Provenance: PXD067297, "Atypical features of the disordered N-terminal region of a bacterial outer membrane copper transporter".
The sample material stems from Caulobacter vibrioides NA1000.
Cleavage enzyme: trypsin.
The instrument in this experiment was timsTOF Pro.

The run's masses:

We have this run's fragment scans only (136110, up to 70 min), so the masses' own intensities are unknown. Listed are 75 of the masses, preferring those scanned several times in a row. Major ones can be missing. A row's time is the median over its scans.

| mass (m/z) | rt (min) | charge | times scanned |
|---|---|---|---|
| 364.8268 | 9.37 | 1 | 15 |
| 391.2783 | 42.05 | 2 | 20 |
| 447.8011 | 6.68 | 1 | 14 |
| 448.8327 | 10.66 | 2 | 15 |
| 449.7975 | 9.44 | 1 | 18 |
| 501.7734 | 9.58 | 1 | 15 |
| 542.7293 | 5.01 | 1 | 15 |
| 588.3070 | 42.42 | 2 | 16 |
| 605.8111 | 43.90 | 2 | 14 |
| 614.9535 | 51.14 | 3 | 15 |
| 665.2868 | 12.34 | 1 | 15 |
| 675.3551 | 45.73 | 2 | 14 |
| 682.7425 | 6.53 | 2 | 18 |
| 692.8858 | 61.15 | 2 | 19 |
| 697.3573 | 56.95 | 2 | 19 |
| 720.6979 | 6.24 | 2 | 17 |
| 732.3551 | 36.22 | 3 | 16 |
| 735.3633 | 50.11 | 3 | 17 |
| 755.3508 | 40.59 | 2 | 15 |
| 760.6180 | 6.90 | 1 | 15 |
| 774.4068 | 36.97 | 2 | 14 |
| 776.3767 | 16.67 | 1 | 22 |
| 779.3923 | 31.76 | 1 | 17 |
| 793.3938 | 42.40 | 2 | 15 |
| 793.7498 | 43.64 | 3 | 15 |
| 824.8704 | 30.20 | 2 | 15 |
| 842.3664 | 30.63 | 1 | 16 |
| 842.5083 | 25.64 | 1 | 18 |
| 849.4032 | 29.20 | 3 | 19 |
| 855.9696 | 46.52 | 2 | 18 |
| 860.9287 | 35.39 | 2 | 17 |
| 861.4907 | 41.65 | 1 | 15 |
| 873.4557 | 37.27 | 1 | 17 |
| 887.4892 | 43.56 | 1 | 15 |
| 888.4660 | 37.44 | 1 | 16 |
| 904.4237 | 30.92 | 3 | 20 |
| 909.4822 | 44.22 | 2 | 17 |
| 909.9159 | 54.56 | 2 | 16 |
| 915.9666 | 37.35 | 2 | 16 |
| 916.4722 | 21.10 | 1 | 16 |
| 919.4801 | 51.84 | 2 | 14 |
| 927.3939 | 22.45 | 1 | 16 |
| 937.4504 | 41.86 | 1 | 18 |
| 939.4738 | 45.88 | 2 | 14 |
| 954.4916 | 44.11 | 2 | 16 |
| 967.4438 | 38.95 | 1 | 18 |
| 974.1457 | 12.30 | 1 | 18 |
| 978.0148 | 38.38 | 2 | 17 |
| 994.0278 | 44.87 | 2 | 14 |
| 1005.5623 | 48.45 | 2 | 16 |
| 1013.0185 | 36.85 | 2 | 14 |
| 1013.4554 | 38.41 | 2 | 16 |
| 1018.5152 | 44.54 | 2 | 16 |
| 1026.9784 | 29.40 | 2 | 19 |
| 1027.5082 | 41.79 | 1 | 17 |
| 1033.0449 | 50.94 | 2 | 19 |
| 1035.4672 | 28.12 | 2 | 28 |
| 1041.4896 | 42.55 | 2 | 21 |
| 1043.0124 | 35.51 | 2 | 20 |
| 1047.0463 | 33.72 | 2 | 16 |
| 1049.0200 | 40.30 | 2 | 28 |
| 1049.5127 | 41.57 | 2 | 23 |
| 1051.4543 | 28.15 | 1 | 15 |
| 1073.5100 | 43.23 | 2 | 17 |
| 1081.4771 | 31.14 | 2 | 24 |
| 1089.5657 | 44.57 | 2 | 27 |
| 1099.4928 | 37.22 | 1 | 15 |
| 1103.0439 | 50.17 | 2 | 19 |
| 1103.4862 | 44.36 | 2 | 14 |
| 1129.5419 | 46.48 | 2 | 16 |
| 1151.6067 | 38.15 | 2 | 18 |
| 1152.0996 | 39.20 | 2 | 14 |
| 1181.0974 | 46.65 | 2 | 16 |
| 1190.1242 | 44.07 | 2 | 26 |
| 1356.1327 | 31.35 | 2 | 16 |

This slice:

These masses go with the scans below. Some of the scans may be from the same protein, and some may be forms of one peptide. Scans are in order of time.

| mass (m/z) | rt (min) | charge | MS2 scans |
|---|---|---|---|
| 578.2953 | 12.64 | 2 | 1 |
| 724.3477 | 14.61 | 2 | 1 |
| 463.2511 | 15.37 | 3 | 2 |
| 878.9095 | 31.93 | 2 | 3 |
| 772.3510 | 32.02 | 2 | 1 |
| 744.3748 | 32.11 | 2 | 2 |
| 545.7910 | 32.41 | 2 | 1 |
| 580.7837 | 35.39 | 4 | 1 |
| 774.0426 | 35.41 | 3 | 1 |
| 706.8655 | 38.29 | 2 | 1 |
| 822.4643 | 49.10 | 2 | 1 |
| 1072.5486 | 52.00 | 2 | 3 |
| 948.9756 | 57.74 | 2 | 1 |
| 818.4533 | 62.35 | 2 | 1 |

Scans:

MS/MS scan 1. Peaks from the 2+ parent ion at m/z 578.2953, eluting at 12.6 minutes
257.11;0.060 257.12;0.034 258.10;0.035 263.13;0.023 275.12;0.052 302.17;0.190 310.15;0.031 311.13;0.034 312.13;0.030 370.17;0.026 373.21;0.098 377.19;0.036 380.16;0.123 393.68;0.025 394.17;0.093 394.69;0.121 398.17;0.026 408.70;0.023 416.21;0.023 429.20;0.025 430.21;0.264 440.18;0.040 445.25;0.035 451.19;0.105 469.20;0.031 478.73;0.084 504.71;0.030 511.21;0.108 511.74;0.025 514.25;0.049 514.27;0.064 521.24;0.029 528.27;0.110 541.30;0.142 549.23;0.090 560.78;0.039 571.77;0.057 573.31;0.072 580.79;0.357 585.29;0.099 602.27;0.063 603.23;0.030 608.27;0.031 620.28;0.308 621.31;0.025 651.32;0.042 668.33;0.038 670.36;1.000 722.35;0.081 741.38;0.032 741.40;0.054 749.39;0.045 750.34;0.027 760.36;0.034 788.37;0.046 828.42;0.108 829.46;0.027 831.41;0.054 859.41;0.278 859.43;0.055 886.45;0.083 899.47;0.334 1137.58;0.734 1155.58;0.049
First choice: QQASAPQAQAR
Reliability: very strong, 99%
Protein: Cell division protein FtsZ (ftsZ, B8H080)
Ion assignments: 445.25 (y4) | 573.31 (y5) | 670.36 (y6) | 741.40 (y7) | 828.42 (y8) | 899.47 (y9) | 514.27 (y10^2) | 257.12 (b2) | 310.15 (b3-H2O) | 311.13 (b3-NH3) | 398.17 (b4-NH3) | 469.20 (b5-NH3) | 1155.58 (precursor)

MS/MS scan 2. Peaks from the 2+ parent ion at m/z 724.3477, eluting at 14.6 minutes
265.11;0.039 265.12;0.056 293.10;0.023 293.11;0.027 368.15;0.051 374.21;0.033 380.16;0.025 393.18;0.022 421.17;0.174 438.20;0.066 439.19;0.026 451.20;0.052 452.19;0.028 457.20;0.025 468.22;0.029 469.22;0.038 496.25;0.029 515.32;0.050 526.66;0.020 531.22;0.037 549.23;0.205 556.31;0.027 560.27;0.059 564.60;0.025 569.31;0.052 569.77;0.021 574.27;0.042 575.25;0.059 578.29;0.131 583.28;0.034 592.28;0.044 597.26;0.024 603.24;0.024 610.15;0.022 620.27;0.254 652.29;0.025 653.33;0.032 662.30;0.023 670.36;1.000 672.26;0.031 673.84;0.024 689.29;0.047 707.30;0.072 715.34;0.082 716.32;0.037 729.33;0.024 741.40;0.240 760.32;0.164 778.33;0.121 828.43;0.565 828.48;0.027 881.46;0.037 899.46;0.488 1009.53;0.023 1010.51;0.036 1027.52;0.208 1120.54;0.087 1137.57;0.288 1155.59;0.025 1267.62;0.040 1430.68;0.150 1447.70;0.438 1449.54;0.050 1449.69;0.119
Compared with scan 1, this peptide measures about 292.10 Da heavier. The peaks in common include that scan's y6, y7, y8 and y9. Moved by the same mass: scan 1's b2 to 549.23 (b4 here).
First choice: YEQQASAPQAQAR
Reliability: very strong, 99%
Protein: Cell division protein FtsZ (ftsZ, B8H080)
Ion assignments: 374.21 (y3) | 670.36 (y6) | 741.40 (y7) | 828.43 (y8) | 899.46 (y9) | 1027.52 (y10) | 1155.59 (y11) | 578.29 (y11^2) | 293.11 (b2) | 421.17 (b3) | 549.23 (b4) | 620.27 (b5) | 707.30 (b6) | 778.33 (b7) | 653.33 (y6-NH3) | 881.46 (y9-H2O) | 1137.57 (y11-H2O) | 531.22 (b4-H2O) | 603.24 (b5-NH3) | 689.29 (b6-H2O) | 760.32 (b7-H2O) | 265.12 (a2) | 393.18 (a3) | 715.34 (precursor-H2O^2) | 1447.70 (precursor) | 457.20 (internal EQQA) | 496.25 (internal PQAQA)

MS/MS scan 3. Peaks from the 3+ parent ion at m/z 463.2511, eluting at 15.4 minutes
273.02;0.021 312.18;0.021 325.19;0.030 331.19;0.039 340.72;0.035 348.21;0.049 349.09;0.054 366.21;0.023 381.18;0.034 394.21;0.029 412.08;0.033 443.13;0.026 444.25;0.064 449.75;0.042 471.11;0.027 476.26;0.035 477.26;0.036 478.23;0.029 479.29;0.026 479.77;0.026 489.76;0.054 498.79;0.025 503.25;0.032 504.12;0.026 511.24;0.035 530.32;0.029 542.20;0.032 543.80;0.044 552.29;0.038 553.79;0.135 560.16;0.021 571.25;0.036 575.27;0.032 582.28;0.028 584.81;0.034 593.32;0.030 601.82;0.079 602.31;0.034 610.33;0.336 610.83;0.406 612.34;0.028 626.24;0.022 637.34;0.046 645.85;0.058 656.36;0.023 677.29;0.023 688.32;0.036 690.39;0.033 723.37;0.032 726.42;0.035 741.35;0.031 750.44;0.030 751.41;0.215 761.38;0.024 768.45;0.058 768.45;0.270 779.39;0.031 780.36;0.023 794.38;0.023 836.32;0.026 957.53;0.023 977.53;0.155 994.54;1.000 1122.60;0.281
First choice: PAPQPEPARPTAR
Reliability: very strong, 99%
Protein: Cell division protein FtsZ (ftsZ, B8H080)
Ion assignments: 444.25 (y4) | 768.45 (y7) | 994.54 (y9) | 1122.60 (y10) | 610.33 (y11^2) | 645.85 (y12^2) | 394.21 (b4) | 750.44 (y7-H2O) | 751.41 (y7-NH3) | 637.34 (y12-NH3^2) | 610.83 (y11^2+i)

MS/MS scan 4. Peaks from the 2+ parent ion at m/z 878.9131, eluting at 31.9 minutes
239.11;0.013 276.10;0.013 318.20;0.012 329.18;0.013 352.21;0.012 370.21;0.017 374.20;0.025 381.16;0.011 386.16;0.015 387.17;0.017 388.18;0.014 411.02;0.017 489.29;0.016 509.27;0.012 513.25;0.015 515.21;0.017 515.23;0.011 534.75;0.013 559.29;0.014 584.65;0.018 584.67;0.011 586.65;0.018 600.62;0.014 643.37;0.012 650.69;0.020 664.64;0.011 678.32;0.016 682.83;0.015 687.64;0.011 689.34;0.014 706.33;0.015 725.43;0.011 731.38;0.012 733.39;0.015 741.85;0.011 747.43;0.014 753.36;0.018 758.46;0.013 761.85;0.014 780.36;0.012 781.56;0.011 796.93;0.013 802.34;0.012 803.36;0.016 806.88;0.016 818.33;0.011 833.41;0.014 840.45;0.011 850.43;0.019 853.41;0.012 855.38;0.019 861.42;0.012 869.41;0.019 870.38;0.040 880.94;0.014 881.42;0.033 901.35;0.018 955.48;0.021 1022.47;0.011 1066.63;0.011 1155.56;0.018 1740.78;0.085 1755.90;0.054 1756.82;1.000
First choice: GRVEAVLDDMGVEHTE
Reliability: weak, 55%
Alternatives: something else (weak, 45%)
Protein: Histidinol-phosphate aminotransferase 2 (hisC2, Q9A5B6), if the peptide is right
Ion assignments: 386.16 (y3) | 515.21 (y4) | 802.34 (y7) | 725.43 (b7) | 840.45 (b8) | 955.48 (b9) | 534.75 (b10-H2O^2) | 870.38 (precursor-NH3^2) | 1756.82 (precursor)

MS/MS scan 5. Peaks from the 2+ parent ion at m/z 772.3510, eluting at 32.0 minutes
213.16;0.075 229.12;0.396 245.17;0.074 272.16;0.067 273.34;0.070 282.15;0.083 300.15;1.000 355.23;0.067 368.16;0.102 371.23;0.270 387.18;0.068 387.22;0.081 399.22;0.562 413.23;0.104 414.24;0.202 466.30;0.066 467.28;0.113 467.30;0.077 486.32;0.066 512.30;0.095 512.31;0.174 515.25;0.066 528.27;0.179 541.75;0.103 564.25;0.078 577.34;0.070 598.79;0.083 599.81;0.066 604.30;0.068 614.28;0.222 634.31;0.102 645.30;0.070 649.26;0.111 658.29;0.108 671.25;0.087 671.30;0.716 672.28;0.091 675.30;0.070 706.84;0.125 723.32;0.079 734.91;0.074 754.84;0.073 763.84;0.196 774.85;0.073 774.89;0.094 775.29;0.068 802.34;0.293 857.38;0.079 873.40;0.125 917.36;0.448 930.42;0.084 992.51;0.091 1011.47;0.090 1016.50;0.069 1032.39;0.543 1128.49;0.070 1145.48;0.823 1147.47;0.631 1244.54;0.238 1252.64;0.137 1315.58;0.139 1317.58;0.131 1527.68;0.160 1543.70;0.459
First choice: VEAVLDDMGVEHTE
Reliability: very strong, 99%
Protein: Histidinol-phosphate aminotransferase 2 (hisC2, Q9A5B6)
Ion assignments: 614.28 (y5) | 671.30 (y6) | 802.34 (y7) | 917.36 (y8) | 1032.39 (y9) | 1145.48 (y10) | 1244.54 (y11) | 1315.58 (y12) | 658.29 (y12^2) | 229.12 (b2) | 300.15 (b3) | 399.22 (b4) | 873.40 (b8) | 930.42 (b9) | 368.16 (y3-H2O) | 282.15 (b3-H2O) | 1011.47 (b10-H2O) | 272.16 (a3) | 371.23 (a4) | 763.84 (precursor-NH3^2) | 1543.70 (precursor) | 213.16 (internal VL)

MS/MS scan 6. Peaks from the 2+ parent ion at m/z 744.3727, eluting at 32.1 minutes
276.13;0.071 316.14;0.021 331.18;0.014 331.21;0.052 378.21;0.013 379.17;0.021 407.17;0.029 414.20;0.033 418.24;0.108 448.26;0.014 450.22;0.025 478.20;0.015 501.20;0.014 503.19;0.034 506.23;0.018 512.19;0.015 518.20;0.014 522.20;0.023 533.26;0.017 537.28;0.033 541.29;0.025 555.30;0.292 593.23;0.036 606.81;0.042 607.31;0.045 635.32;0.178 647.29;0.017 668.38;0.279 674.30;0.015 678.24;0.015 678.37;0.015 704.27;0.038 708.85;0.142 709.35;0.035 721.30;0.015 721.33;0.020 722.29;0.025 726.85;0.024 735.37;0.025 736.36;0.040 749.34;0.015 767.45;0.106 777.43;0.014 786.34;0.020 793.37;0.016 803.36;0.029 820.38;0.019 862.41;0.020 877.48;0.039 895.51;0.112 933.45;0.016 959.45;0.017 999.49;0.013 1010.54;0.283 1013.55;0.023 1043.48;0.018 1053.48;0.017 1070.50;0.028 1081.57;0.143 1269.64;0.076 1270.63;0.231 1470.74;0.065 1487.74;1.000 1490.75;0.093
First choice: AFGMADQVLHSGVR
Reliability: very strong, 99%
Protein: Cell division protein FtsZ (ftsZ, B8H080)
Ion assignments: 331.21 (y3) | 418.24 (y4) | 555.30 (y5) | 668.38 (y6) | 767.45 (y7) | 895.51 (y8) | 448.26 (y8^2) | 1010.54 (y9) | 1081.57 (y10) | 541.29 (y10^2) | 606.81 (y11^2) | 1269.64 (y12) | 635.32 (y12^2) | 708.85 (y13^2) | 276.13 (b3) | 407.17 (b4) | 478.20 (b5) | 593.23 (b6) | 721.30 (b7) | 820.38 (b8) | 933.45 (b9) | 1070.50 (b10) | 537.28 (y5-H2O) | 704.27 (b7-NH3) | 1053.48 (b10-NH3) | 450.22 (a5) | 735.37 (precursor-H2O^2) | 1487.74 (precursor) | 414.20 (internal ADQV) | 607.31 (y11^2+i)

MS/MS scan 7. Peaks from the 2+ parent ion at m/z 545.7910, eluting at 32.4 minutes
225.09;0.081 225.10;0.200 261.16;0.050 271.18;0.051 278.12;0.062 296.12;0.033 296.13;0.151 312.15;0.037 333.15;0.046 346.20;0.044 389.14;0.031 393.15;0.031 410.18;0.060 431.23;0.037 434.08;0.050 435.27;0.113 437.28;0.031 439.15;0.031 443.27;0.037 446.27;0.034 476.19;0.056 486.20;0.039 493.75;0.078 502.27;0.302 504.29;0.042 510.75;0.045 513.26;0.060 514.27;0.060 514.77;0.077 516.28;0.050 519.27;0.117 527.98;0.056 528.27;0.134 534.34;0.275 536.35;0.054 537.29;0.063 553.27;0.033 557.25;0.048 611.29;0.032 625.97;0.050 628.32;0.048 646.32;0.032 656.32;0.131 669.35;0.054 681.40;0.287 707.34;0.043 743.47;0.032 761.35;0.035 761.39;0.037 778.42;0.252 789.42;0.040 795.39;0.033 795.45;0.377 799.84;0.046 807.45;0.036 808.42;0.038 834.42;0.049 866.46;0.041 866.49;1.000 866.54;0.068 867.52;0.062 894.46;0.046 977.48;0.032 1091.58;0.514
First choice: SHANFVFLR
Reliability: very strong, 99%
Protein: Histidinol-phosphate aminotransferase 2 (hisC2, Q9A5B6)
Ion assignments: 435.27 (y3) | 534.34 (y4) | 681.40 (y5) | 795.45 (y6) | 866.49 (y7) | 502.27 (y8^2) | 225.10 (b2) | 296.13 (b3) | 410.18 (b4) | 557.25 (b5) | 656.32 (b6) | 271.18 (y2-NH3) | 778.42 (y6-NH3) | 278.12 (b3-H2O) | 393.15 (b4-NH3) | 537.29 (precursor-NH3^2) | 261.16 (internal FL) | 333.15 (internal ANF)

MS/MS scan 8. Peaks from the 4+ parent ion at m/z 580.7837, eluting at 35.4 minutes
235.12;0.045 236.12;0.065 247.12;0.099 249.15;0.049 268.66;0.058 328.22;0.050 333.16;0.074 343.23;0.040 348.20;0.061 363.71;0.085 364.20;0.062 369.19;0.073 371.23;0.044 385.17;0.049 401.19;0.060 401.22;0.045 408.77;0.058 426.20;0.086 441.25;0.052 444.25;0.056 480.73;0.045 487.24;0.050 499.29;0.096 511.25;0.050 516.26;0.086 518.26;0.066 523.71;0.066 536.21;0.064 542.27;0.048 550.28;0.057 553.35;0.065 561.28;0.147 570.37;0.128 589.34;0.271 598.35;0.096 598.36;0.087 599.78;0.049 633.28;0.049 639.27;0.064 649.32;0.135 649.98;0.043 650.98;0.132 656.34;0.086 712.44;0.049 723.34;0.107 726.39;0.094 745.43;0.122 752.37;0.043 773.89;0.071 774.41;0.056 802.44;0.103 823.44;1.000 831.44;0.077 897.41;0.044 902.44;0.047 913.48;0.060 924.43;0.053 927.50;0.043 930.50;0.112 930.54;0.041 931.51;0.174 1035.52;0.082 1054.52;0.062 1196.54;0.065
First choice: AVMAAMAEPHIYPDPHSDVLR
Reliability: strong, 90%
Protein: Histidinol-phosphate aminotransferase 2 (hisC2, Q9A5B6)
Ion assignments: 589.34 (y5) | 726.39 (y6) | 823.44 (y7) | 1035.52 (y9) | 518.26 (y9^2) | 656.34 (y11^2) | 649.98 (y17^3) | 348.20 (internal PHI) | 723.34 (internal PHIYPD)

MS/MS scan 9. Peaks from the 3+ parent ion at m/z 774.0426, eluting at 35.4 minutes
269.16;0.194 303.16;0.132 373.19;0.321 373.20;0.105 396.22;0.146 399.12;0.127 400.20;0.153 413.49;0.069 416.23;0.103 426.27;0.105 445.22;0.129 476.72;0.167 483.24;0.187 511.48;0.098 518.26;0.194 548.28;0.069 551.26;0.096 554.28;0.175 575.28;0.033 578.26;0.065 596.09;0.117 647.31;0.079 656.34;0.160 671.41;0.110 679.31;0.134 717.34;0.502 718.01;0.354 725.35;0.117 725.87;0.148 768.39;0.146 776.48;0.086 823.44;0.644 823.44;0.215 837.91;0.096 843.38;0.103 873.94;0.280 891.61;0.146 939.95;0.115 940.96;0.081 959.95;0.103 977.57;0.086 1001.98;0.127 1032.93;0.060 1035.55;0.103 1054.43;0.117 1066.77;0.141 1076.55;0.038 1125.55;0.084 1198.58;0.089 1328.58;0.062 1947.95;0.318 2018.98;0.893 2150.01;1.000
The same neutral mass as scan 8, in a different charge state and at about the same time. Shared peaks include scan 8's y7, y9^2 and y11^2.
First choice: AVMAAMAEPHIYPDPHSDVLR
Reliability: strong, 90%
Protein: Histidinol-phosphate aminotransferase 2 (hisC2, Q9A5B6)
Ion assignments: 823.44 (y7) | 518.26 (y9^2) | 1198.58 (y10) | 656.34 (y11^2) | 837.91 (y14^2) | 1947.95 (y17) | 2018.98 (y18) | 2150.01 (y19) | 717.34 (y19^3) | 373.19 (b4) | 575.28 (b6)

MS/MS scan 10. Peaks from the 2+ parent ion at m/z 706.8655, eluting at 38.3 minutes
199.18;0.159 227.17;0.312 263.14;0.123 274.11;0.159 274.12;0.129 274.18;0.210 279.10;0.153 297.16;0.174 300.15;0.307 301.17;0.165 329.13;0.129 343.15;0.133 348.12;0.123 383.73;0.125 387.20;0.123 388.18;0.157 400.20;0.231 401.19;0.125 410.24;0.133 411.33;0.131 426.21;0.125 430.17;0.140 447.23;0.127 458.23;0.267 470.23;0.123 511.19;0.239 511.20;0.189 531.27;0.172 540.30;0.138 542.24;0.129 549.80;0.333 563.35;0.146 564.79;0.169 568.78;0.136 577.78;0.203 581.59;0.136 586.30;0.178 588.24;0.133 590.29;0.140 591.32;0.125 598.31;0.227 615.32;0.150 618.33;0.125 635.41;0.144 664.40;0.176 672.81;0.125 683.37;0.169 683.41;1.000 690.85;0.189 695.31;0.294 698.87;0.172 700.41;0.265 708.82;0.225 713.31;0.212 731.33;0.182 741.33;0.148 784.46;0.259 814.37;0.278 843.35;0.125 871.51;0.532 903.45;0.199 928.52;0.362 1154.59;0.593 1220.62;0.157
First choice: LLVLC[Carbamidomethyl]TPNNPTGN
Reliability: weak, 60%
Alternatives: something else (weak, 40%)
Protein: Histidinol-phosphate aminotransferase 2 (hisC2, Q9A5B6), if the peptide is right
Ion assignments: 388.18 (y4) | 713.31 (y7) | 814.37 (y8) | 227.17 (b2) | 700.41 (b6) | 274.11 (y3-NH3) | 695.31 (y7-H2O) | 199.18 (a2)

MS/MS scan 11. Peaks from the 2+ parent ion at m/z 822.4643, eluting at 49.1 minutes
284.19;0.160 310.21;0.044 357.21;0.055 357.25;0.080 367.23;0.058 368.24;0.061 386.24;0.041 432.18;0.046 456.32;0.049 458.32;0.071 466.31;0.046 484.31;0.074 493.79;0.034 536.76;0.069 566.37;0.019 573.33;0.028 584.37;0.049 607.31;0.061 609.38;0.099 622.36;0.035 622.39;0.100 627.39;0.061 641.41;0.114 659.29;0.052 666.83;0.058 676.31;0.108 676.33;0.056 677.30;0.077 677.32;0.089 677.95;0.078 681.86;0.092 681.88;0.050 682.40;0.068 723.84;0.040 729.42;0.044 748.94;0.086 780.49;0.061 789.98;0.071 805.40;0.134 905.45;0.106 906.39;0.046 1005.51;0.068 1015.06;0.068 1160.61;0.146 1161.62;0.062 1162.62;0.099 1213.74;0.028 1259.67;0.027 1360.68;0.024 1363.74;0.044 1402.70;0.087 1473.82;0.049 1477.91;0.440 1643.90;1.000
First choice: GILTVGVVTKPFHFE
Reliability: very strong, 99%
Protein: Cell division protein FtsZ (ftsZ, B8H080)
Ion assignments: 432.18 (y3) | 676.31 (y5) | 905.45 (y7) | 1160.61 (y10) | 1259.67 (y11) | 1473.82 (y13) | 484.31 (b5) | 748.94 (b14^2) | 367.23 (b4-H2O) | 466.31 (b5-H2O) | 622.39 (b7-H2O) | 456.32 (a5) | 1643.90 (precursor)

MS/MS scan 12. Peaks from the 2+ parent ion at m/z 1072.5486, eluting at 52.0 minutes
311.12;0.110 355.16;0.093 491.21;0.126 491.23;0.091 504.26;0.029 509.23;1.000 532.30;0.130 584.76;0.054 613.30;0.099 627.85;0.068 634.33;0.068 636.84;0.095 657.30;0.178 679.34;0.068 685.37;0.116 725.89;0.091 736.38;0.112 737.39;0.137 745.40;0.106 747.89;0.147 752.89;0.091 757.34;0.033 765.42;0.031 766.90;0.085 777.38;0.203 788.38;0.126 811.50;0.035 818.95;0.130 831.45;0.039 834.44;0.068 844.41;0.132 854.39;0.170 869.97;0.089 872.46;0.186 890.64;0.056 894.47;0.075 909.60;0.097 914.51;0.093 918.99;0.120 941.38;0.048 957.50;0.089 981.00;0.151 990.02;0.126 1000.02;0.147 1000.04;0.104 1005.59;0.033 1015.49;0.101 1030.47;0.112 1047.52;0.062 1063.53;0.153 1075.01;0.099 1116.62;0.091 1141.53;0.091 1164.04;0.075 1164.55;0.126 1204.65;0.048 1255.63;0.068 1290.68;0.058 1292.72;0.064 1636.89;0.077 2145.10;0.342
First choice: AVLHPGDSILLSSPTFPTYE
Reliability: strong, 90%
Protein: Histidinol-phosphate aminotransferase 2 (hisC2, Q9A5B6)
Ion assignments: 311.12 (y2) | 509.23 (y4) | 757.34 (y6) | 854.39 (y7) | 1141.53 (y10) | 777.38 (b8) | 1116.62 (b11) | 1290.68 (b13) | 491.21 (y4-H2O) | 872.46 (b9-H2O) | 636.84 (b13-H2O^2) | 685.37 (b14-H2O^2) | 990.02 (b19-H2O^2) | 1063.53 (precursor-H2O^2)

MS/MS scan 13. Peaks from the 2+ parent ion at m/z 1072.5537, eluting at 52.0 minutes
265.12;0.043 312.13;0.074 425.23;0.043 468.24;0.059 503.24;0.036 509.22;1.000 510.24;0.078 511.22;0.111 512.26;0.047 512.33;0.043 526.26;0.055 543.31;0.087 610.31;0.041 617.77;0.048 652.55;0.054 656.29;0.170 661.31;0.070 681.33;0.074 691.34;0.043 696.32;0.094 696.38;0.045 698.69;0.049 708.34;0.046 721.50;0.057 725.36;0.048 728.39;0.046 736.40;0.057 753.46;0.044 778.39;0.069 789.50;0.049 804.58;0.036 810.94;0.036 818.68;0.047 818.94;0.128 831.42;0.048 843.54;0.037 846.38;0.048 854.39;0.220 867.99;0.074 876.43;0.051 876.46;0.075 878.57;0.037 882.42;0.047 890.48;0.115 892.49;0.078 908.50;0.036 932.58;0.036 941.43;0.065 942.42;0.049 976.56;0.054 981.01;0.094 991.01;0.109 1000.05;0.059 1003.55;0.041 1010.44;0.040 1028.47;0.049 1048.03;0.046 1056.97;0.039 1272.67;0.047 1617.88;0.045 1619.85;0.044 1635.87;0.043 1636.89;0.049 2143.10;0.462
First choice: AVLHPGDSILLSSPTFPTYE
Reliability: strong, 90%
Protein: Histidinol-phosphate aminotransferase 2 (hisC2, Q9A5B6)
Ion assignments: 509.22 (y4) | 656.29 (y5) | 854.39 (y7) | 941.43 (y8) | 1028.47 (y9) | 890.48 (b9) | 1003.55 (b10) | 1635.87 (b16) | 1010.44 (y9-H2O) | 1272.67 (b13-H2O) | 1617.88 (b16-H2O) | 908.50 (b18-H2O^2) | 1636.89 (b16+i)

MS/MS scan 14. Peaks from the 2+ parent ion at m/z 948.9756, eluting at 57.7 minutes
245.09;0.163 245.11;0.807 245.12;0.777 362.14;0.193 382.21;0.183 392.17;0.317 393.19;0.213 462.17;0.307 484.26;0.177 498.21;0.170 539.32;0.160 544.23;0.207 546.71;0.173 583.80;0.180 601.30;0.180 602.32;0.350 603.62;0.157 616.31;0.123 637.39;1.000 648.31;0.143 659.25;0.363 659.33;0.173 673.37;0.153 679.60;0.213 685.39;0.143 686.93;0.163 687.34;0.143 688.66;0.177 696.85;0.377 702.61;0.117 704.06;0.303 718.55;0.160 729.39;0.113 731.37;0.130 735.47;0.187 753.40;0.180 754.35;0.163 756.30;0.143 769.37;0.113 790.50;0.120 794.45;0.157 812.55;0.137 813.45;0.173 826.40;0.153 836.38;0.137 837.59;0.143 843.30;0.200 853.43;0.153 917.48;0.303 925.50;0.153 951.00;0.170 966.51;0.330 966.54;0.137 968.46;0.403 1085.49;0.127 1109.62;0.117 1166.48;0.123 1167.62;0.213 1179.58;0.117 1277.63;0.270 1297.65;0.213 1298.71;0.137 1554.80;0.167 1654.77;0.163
First choice: IVDPLVDDVAEEPLFPE
Reliability: strong, 85%
Alternatives: something else (very weak, 15%)
Protein: Cell division protein FtsZ (ftsZ, B8H080)
Ion assignments: 245.12 (y2) | 602.32 (y5) | 731.37 (y6) | 637.39 (b6) | 966.51 (b9) | 1277.63 (b12-H2O)

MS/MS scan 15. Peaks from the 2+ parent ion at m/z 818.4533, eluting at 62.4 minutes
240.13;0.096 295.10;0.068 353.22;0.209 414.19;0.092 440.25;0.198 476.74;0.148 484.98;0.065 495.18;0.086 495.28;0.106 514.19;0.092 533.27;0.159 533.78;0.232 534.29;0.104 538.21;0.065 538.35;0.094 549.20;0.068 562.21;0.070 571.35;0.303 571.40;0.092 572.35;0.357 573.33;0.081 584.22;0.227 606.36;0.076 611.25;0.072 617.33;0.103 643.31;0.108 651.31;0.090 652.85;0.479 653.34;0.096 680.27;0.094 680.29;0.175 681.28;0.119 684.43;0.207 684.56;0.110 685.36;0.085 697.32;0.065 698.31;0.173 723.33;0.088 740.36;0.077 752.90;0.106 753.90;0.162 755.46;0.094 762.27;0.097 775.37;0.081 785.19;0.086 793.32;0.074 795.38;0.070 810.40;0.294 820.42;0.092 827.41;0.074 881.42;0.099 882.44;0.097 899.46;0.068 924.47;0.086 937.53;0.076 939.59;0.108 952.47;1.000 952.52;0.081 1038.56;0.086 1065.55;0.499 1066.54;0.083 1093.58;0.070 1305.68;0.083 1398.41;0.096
First choice: PADNDALIAALPAALSL
Reliability: strong, 90%
Protein: Histidinol-phosphate aminotransferase 2 (hisC2, Q9A5B6)
Ion assignments: 571.35 (y6) | 684.43 (y7) | 755.46 (y8) | 939.59 (y10) | 584.22 (b6) | 697.32 (b7) | 810.40 (b8) | 881.42 (b9) | 952.47 (b10) | 1065.55 (b11) | 495.18 (b5-H2O) | 680.29 (b7-NH3) | 240.13 (internal PAA) | 353.22 (internal AALP) | 440.25 (internal PAALS)

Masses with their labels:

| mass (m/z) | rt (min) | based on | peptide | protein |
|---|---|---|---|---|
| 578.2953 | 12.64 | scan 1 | QQASAPQAQAR | ftsZ |
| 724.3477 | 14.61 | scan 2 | YEQQASAPQAQAR | ftsZ |
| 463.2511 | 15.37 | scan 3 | PAPQPEPARPTAR | ftsZ |
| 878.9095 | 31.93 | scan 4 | GRVEAVLDDMGVEHTE (uncertain) | hisC2, if the peptide is right |
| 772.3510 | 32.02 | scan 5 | VEAVLDDMGVEHTE | hisC2 |
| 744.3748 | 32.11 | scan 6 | AFGMADQVLHSGVR | ftsZ |
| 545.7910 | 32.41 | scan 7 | SHANFVFLR | hisC2 |
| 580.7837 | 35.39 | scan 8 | AVMAAMAEPHIYPDPHSDVLR | hisC2 |
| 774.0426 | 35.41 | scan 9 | AVMAAMAEPHIYPDPHSDVLR | hisC2 |
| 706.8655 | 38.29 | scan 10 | LLVLC[Carbamidomethyl]TPNNPTGN (uncertain) | hisC2, if the peptide is right |
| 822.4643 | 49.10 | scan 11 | GILTVGVVTKPFHFE | ftsZ |
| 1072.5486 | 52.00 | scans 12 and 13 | AVLHPGDSILLSSPTFPTYE | hisC2 |
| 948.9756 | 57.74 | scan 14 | IVDPLVDDVAEEPLFPE | ftsZ |
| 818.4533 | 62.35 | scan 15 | PADNDALIAALPAALSL | hisC2 |

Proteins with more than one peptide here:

- Scans 1, 2, 3, 6, 11 and 14: 6 peptides of Cell division protein FtsZ (ftsZ, B8H080). These scans cover residues 128-142, 185-198, 348-360, 420-436 and 462-474 of its 508 residues.
- Scans 5, 7, 8, 9, 12, 13 and 15: 5 peptides of Histidinol-phosphate aminotransferase 2 (hisC2, Q9A5B6). These scans cover residues 69-89, 119-138, 304-326 and 362-378 of its 378 residues. Scans 4 and 10 may belong here too.